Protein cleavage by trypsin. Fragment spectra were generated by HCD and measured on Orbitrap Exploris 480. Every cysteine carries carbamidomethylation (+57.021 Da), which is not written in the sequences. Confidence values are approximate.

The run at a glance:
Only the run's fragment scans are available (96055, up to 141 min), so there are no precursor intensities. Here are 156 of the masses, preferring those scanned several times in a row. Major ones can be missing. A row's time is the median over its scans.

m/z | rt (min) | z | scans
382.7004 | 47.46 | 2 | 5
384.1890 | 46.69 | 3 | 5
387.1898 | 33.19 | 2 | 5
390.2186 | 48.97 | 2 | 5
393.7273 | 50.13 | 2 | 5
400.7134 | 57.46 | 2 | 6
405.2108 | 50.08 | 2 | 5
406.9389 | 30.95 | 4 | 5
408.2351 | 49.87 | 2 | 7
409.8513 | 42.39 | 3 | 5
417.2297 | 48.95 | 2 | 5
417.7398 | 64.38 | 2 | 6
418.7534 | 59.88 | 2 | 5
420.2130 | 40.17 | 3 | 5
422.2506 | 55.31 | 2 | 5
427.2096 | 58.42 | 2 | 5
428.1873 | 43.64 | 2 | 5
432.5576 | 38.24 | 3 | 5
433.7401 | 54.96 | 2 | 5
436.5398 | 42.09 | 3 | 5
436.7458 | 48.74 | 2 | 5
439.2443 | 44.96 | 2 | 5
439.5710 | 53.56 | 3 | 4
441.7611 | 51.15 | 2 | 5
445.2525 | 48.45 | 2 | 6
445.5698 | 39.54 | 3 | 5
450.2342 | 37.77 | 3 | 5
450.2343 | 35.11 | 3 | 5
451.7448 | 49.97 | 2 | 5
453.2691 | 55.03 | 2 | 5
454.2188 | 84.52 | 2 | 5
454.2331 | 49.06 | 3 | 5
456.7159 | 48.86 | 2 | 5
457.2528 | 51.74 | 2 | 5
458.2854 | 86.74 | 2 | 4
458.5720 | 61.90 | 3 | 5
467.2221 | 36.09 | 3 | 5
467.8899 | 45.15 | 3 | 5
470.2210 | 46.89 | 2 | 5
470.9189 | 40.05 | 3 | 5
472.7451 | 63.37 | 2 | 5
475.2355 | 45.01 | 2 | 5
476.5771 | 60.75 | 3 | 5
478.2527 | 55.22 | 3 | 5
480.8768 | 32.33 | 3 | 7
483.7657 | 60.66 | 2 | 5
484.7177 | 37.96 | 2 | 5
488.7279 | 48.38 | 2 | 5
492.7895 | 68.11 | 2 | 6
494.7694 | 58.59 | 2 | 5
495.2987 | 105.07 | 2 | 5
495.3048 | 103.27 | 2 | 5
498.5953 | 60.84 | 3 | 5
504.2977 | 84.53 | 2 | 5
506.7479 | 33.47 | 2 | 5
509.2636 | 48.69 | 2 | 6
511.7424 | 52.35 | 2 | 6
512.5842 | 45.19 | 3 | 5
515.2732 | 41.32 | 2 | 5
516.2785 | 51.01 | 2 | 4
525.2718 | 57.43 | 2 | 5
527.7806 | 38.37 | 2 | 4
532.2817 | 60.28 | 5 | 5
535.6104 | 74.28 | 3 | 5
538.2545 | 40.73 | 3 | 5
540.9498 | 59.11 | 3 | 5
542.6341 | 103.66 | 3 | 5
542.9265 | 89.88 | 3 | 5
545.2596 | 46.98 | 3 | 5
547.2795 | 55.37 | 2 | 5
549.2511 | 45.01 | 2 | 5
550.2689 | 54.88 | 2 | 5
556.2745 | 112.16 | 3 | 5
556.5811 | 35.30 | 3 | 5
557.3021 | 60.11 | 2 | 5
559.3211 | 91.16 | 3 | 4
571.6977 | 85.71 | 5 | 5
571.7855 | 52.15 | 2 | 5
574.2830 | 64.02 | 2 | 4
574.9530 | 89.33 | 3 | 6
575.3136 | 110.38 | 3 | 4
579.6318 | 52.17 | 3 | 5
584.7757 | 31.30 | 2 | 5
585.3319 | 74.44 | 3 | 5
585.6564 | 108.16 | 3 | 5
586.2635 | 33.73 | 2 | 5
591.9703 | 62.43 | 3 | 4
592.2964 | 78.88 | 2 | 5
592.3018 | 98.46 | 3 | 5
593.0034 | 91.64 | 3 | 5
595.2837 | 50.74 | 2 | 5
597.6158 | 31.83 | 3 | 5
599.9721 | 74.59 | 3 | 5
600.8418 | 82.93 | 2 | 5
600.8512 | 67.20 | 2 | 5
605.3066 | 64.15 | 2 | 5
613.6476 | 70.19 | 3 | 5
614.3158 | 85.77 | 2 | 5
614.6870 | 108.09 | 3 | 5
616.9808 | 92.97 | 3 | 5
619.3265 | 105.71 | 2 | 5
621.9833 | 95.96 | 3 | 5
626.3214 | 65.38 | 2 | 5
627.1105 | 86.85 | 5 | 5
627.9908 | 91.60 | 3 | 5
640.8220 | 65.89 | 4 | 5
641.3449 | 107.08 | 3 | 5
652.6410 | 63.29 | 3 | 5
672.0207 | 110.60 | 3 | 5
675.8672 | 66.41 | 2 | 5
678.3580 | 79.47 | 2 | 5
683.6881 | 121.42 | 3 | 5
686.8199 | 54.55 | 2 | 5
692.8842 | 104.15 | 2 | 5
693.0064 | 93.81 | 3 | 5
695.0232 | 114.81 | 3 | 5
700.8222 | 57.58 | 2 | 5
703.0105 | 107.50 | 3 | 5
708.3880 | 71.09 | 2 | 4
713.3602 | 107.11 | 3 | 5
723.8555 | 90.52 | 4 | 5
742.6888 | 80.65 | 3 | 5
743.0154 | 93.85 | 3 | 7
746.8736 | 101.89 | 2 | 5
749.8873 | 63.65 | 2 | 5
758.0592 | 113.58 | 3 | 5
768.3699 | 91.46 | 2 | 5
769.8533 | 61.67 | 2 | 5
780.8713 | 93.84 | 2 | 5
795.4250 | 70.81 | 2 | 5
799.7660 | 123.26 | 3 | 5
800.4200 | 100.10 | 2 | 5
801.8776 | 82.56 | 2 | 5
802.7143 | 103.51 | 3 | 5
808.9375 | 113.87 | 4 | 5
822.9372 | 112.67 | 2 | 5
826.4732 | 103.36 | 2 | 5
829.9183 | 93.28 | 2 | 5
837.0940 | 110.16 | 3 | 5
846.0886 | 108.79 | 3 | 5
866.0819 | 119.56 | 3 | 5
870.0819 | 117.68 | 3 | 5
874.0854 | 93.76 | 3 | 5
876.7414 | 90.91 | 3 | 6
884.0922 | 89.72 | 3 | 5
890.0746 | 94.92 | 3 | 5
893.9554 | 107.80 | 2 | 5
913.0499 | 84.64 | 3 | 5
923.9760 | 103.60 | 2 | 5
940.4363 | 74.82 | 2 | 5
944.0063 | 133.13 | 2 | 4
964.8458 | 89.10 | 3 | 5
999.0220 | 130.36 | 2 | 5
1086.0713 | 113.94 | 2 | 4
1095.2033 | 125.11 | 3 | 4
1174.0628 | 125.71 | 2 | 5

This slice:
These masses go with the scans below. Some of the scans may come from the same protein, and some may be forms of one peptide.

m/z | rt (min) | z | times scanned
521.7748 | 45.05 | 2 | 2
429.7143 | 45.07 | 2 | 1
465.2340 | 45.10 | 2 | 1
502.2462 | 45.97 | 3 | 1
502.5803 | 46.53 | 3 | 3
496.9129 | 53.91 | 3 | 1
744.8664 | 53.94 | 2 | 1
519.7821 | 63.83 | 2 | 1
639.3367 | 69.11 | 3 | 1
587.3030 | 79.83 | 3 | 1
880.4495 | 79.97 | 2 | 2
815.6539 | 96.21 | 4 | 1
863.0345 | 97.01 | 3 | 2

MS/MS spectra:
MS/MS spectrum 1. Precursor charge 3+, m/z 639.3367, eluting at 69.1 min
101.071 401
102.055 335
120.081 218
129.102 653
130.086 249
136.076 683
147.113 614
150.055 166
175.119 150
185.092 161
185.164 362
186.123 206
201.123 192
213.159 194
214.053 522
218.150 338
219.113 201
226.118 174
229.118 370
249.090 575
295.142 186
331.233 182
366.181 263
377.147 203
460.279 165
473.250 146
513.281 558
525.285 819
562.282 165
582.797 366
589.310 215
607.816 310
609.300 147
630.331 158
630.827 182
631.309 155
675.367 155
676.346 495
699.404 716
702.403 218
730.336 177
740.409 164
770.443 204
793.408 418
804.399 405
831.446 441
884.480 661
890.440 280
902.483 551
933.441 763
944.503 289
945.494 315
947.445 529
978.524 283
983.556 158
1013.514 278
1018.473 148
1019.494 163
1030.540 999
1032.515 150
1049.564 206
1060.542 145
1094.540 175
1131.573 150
Sequence: RLAGDYQEVNAPQVLDK (confidence 99%)
Peak labels:
mz,ion
101.071,imm. Q
102.055,imm. E
129.102,y1-H2O
130.086,y1-NH3
136.076,imm. Y
147.113,y1
513.281,b5
609.300,b11²⁺
676.346,b6
699.404,y6
770.443,y7
804.399,b7
884.480,y8
933.441,b8
983.556,y9
1032.515,b9
Probable second peptide in the scan: TM(ox)QAELEALEK (2+), giving b2 249.090, b3 377.147, y4 460.279, y6 702.403, y7 831.446, y8 902.483, y9 1030.540

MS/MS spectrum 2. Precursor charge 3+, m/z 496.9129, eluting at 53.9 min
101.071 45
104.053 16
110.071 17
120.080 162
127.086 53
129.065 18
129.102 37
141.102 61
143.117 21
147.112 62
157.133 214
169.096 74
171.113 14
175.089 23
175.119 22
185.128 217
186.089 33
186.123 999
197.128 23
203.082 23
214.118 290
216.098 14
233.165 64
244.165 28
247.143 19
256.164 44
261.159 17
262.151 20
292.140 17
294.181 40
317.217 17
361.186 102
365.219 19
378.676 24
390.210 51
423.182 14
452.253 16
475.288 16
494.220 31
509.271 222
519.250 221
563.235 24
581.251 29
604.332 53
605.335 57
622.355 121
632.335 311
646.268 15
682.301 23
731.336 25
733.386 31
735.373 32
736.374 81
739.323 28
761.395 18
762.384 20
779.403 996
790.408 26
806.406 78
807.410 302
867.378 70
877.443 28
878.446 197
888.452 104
Sequence: GPHMASTGQIGSAFK (confidence 99%)
Peak labels:
mz,ion
101.071,imm. Q
104.053,imm. M
110.071,imm. H
120.080,imm. F
127.086,a2
129.102,y1-H2O
147.112,y1
216.098,GSA internal
292.140,b3
294.181,y2
365.219,y3
423.182,b4
452.253,y4
494.220,b5
509.271,y5
519.250,b11²⁺
563.235,b6-H2O
581.251,b6
605.335,y6-NH3
622.355,y6
682.301,b7
733.386,y7-NH3
739.323,b8
790.408,y8-NH3
867.378,b9
Probable second peptide in the scan: IAAMESAGIK (2+), giving b2 185.128, b3 256.164, y3 317.217, y5 475.288, y6 604.332, b8 731.336, y7 735.373, y8 806.406, y9 877.443

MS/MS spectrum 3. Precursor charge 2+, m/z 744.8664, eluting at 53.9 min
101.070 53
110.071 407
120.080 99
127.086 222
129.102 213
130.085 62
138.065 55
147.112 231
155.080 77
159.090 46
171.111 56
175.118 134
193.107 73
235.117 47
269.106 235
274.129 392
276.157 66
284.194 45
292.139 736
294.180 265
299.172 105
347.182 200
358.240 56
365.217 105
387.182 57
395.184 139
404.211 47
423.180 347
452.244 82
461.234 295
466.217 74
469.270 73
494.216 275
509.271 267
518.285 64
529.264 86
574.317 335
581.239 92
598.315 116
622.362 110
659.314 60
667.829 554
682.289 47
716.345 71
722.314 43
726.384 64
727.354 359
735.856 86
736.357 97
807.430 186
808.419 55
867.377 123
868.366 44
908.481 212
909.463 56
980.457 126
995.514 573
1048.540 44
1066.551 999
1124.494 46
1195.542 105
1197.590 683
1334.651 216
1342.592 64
The same neutral mass as scan 2, at another charge and at about the same time. The peaks in common include scan 2's b5, b7, b9, y1, y2, y3, y4 and y5.
Sequence: GPHMASTGQIGSAFK (confidence 99%)
Peak labels:
mz,ion
101.070,imm. Q
110.071,imm. H
120.080,imm. F
127.086,a2
129.102,y1-H2O
130.085,y1-NH3
147.112,y1
155.080,b2
171.111,IG internal
235.117,PH internal
269.106,HM internal
274.129,b3-H2O
292.139,b3
294.180,y2
299.172,GQI internal
365.217,y3
395.184,a4
423.180,b4
452.244,y4
494.216,b5
509.271,y5
659.314,y13-NH3²⁺
667.829,y13²⁺
682.289,b7
735.856,parent-H2O²⁺
736.357,parent-NH3²⁺
807.430,y8
867.377,b9
908.481,y9
980.457,b10
995.514,y10
1048.540,y11-H2O
1066.551,y11
1195.542,b13
1197.590,y12
1334.651,y13

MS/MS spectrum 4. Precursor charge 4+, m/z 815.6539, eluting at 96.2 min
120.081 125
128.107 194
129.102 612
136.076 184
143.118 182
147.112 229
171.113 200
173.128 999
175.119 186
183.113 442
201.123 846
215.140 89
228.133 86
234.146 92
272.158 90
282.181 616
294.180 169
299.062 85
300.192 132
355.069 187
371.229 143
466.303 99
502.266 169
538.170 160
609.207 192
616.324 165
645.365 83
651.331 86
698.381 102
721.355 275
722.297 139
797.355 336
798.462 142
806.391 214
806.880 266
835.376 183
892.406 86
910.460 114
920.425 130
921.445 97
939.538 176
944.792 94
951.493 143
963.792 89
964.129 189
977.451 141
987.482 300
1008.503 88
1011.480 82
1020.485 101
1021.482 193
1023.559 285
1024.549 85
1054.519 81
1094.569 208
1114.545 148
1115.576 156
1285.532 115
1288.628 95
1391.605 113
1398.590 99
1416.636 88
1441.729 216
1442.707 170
Sequence: VTVAGDDTDDDRVFALKPMNCPGHIQIFK (confidence 90%)
Peak labels:
mz,ion
120.081,imm. F
129.102,y1-H2O
147.112,y1
173.128,a2
183.113,b2-H2O
201.123,b2
228.133,VAG internal
272.158,TVA internal
282.181,b3-H2O
294.180,y2
300.192,b3
371.229,b4
721.355,y12²⁺
939.538,y8
944.792,y24³⁺
963.792,y25³⁺
964.129,y25³⁺ 13C
987.482,y26³⁺
1020.485,y27³⁺

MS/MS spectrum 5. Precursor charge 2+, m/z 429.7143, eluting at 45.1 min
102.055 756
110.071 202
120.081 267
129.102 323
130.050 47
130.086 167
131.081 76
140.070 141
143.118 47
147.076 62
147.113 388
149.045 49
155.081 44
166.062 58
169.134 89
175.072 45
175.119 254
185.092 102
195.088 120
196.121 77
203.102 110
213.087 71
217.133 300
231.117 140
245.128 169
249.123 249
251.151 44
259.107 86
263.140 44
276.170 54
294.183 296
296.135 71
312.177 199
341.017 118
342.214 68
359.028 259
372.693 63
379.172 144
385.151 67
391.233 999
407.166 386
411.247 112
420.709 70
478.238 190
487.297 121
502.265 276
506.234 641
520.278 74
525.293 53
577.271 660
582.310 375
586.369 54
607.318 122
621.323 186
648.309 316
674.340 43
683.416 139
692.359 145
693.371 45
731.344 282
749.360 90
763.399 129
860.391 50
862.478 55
Sequence: EFGNVHR (confidence 85%)
Peak labels:
mz,ion
102.055,a1
110.071,imm. H
120.081,imm. F
175.119,y1
249.123,a2
259.107,b2-H2O
312.177,y2
411.247,y3
420.709,parent-H2O²⁺
525.293,y4
582.310,y5

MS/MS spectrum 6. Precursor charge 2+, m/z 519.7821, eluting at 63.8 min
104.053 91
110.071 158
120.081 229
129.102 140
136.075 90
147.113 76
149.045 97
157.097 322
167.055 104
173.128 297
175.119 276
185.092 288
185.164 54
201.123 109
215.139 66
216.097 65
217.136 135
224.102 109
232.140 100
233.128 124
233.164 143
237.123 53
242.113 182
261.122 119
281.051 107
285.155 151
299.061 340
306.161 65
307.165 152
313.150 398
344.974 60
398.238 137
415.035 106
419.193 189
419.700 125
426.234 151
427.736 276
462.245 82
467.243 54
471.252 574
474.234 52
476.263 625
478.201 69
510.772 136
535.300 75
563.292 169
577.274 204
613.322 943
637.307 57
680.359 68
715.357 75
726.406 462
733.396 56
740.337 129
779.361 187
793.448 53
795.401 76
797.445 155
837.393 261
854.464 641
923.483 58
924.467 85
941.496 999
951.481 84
Sequence: PSGALHGLMR (confidence 99%)
Peak labels:
mz,ion
104.053,imm. M
110.071,imm. H
157.097,a2
175.119,y1
185.092,b2
216.097,SGA internal
224.102,b3-H2O
242.113,b3
285.155,a4
306.161,y2
307.165,y5²⁺
313.150,b4
398.238,a5
426.234,b5
427.736,y8²⁺
462.245,y9-H2O²⁺
471.252,y9²⁺
476.263,y4
510.772,parent-H2O²⁺
535.300,a6
563.292,b6
613.322,y5
726.406,y6
733.396,b8
797.445,y7
854.464,y8
923.483,y9-H2O
924.467,y9-NH3
941.496,y9

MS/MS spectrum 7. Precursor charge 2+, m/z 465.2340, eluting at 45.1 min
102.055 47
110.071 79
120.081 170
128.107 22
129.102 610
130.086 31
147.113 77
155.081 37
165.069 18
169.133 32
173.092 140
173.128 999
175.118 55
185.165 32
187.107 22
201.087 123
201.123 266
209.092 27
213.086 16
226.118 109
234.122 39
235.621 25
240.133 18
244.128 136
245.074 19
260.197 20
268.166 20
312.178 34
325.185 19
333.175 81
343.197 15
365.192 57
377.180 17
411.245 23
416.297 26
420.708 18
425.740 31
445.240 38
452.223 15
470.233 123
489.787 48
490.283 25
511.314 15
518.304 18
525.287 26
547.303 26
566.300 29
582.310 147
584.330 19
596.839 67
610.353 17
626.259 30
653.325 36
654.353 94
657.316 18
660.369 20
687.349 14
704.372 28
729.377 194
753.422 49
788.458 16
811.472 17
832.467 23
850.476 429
Against scan 5, this peptide measures about 71.04 Da heavier. Shared peaks include that scan's y1, y2, y3, y4 and y5.
Sequence: AEFGNVHR (confidence 99%)
Peak labels:
mz,ion
102.055,imm. E
110.071,imm. H
120.081,imm. F
173.092,a2
175.118,y1
201.087,b2
312.178,y2
365.192,y6²⁺
411.245,y3
420.708,y7-H2O²⁺
525.287,y4
582.310,y5
729.377,y6

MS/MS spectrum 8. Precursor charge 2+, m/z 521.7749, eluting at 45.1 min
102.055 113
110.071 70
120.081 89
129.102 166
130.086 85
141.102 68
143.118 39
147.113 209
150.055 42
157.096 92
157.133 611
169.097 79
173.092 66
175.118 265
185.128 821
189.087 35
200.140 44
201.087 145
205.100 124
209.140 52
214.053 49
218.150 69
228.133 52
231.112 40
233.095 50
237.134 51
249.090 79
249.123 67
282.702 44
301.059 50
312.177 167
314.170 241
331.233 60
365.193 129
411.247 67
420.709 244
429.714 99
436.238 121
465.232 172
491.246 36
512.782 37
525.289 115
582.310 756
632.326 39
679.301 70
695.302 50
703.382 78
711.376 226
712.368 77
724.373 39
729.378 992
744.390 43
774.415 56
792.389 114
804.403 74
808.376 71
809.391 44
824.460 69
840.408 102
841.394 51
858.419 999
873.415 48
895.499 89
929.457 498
Compared with scan 7, the neutral mass is about 113.08 Da heavier. Recurring here: that scan's y1, y2, y3, y4, y5, y6 and y6²⁺. Moved by the same mass: scan 7's b2 to 314.170 (b3 here).
Sequence: LAEFGNVHR (confidence 99%)
Peak labels:
mz,ion
102.055,imm. E
110.071,imm. H
120.081,imm. F
157.133,a2
173.092,AE-CO internal
175.118,y1
185.128,b2
201.087,AE internal
209.140,VH-CO internal
237.134,VH internal
312.177,y2
314.170,b3
365.193,y6²⁺
411.247,y3
420.709,y7-H2O²⁺
429.714,y7²⁺
465.232,y8²⁺
525.289,y4
582.310,y5
729.378,y6
840.408,y7-H2O
841.394,y7-NH3
858.419,y7
929.457,y8

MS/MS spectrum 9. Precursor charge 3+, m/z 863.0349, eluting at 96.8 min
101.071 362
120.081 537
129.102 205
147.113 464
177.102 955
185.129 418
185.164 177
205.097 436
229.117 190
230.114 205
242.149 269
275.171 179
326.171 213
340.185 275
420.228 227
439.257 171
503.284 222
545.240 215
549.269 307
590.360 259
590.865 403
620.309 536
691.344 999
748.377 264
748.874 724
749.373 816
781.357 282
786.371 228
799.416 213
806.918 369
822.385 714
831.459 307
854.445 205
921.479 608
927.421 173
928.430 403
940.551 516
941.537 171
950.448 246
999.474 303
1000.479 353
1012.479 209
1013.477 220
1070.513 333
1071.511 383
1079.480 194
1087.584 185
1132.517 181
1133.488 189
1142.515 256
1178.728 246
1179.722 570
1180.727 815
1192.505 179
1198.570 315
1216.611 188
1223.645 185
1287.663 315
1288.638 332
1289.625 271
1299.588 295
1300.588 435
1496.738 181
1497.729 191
Sequence: GFTQDDAHIFCTDEQMAAECLK (confidence 90%)
Peak labels:
mz,ion
101.071,imm. Q
120.081,imm. F
129.102,y1-H2O
147.113,y1
177.102,a2
205.097,b2
420.228,y3
549.269,y4
620.309,y5
691.344,y6
822.385,y7
950.448,y8
1079.480,y9
1132.517,b10

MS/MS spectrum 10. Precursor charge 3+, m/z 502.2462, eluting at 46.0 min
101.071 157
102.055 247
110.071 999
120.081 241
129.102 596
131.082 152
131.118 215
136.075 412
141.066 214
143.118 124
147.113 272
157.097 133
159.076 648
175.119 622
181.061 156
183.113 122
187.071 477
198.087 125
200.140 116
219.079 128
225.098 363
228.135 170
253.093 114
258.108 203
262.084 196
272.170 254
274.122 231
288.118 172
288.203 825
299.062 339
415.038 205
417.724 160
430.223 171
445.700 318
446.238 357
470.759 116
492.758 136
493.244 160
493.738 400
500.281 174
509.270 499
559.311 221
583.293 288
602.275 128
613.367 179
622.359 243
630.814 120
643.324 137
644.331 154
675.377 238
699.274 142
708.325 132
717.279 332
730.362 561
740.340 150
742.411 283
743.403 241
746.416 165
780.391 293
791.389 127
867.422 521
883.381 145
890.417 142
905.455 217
Against scan 3, the neutral mass is about 16.00 Da heavier. The peaks in common include that scan's y1 and y5. Moved by the same mass: scan 3's b9 to 883.381.
Sequence: GPHM(ox)ASTGQIGSAFK (confidence 90%)
Peak labels:
mz,ion
101.071,imm. Q
110.071,imm. H
120.081,imm. F
129.102,y1-H2O
147.113,y1
183.113,y3²⁺
446.238,y9-NH3²⁺
509.270,y5
622.359,y6
883.381,b9

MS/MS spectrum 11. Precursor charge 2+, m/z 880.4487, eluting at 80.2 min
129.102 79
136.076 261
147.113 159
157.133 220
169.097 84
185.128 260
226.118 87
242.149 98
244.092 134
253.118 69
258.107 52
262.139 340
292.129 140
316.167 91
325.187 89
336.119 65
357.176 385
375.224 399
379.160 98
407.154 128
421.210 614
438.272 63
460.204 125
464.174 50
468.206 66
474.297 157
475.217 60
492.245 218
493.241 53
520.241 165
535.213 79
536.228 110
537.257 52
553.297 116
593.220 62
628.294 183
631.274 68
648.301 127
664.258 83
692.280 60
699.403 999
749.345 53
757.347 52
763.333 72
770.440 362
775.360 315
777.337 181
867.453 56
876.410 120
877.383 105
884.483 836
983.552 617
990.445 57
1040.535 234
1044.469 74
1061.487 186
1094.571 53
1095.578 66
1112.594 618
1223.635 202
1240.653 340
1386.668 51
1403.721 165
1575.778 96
Compared with scan 1, the neutral mass is about 156.11 Da lighter. Shared peaks include that scan's y1, y6, y7, y8 and y9. Moved by the same mass: that scan's b5 to 357.176 (b4 here), b6 to 520.241 (b5 here), b7 to 648.301 (b6 here), b8 to 777.337 (b7 here), b9 to 876.410 (b8 here).
Sequence: LAGDYQEVNAPQVLDK (confidence 99%)
Peak labels:
mz,ion
129.102,y1-H2O
136.076,imm. Y
147.113,y1
157.133,a2
169.097,AP internal
185.128,b2
226.118,PQ internal
242.149,b3
244.092,AGD internal
258.107,QE internal
262.139,y2
292.129,YQ internal
325.187,PQV internal
336.119,GDY internal
357.176,b4
375.224,y3
407.154,DYQ internal
438.272,PQVL internal
464.174,GDYQ internal
474.297,y4
492.245,a5
520.241,b5
553.297,PQVLD internal
631.274,b6-NH3
648.301,b6
699.403,y6
749.345,a7
770.440,y7
777.337,b7
867.453,y8-NH3
876.410,b8
884.483,y8
983.552,y9
990.445,b9
1044.469,b10-NH3
1061.487,b10
1095.578,y10-NH3
1112.594,y10
1223.635,y11-NH3
1240.653,y11
1403.721,y12
1575.778,y14

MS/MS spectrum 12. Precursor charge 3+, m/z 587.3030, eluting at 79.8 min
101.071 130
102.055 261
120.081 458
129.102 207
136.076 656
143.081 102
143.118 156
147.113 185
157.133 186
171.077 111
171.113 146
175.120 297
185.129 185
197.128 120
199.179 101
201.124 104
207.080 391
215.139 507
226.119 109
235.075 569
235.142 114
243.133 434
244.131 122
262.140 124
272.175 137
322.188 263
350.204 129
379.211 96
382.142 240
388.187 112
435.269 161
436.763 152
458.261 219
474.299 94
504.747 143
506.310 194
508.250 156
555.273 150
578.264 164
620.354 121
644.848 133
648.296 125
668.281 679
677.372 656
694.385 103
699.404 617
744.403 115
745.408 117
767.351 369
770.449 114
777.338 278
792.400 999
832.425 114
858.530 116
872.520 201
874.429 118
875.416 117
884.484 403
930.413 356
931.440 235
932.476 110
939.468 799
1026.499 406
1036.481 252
The same neutral mass as scan 11, at another charge and at about the same time. The peaks in common include scan 11's b6, b7, y1, y2, y4, y6, y7 and y8.
Sequence: LAGDYQEVNAPQVLDK (confidence 99%)
Peak labels:
mz,ion
101.071,imm. Q
102.055,imm. E
129.102,y1-H2O
136.076,imm. Y
147.113,y1
157.133,a2
185.129,b2
244.131,y2-H2O
262.140,y2
350.204,y6²⁺
474.299,y4
648.296,b6
699.404,y6
770.449,y7
777.338,b7
884.484,y8
Probable second peptide in the scan: ELYVCEFGR (2+), giving y1 175.120, b2 243.133, y3 379.211, y4 508.250, y5 668.281, y6 767.351, y7 930.413

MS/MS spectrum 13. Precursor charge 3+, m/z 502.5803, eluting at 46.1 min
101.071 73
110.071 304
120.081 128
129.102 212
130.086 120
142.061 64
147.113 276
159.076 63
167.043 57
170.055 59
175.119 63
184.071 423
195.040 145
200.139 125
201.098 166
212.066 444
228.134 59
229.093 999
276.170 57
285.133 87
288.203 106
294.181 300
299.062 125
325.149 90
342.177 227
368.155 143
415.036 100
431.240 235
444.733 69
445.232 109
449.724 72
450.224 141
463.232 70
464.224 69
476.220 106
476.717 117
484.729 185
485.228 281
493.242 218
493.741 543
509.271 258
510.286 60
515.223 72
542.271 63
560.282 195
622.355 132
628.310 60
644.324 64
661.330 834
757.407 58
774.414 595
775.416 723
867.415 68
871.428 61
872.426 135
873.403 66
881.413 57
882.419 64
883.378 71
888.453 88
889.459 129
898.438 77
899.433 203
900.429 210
Sequence: GPHM(ox)ASTGQIGSAFK selected as M+1 (confidence 75%)
Peak labels:
mz,ion
101.071,imm. Q
110.071,imm. H
120.081,imm. F
129.102,y1-H2O
130.086,y1-NH3
147.113,y1
276.170,y2-H2O
294.181,y2
509.271,y5
622.355,y6
883.378,b9

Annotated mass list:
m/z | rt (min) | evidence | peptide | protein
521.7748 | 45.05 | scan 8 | LAEFGNVHR | thrS
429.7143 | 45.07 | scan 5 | EFGNVHR | thrS
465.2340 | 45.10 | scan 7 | AEFGNVHR | thrS
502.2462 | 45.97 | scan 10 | GPHM(ox)ASTGQIGSAFK | thrS
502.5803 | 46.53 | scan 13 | GPHM(ox)ASTGQIGSAFK selected as M+1 (uncertain) | thrS, if the peptide is right
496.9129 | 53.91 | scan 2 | GPHMASTGQIGSAFK | thrS
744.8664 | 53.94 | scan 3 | GPHMASTGQIGSAFK | thrS
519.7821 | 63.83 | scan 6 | PSGALHGLMR | thrS
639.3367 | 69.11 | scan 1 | RLAGDYQEVNAPQVLDK | thrS
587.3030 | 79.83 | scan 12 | LAGDYQEVNAPQVLDK | thrS
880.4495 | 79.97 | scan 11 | LAGDYQEVNAPQVLDK | thrS
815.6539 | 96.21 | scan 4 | VTVAGDDTDDDRVFALKPMNCPGHIQIFK | thrS
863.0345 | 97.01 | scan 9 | GFTQDDAHIFCTDEQMAAECLK | thrS

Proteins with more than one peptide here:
- Scans 1, 2, 3, 4, 5, 6, 7, 8, 9, 10, 11 and 12: 9 peptides of Threonine--tRNA ligase (thrS, Q1MGA7, Rhizobium johnstonii). These scans cover residues 185-199, 286-302, 321-349, 362-370, 373-382 and 385-406 of its 661 residues. Scan 13 may belong here too.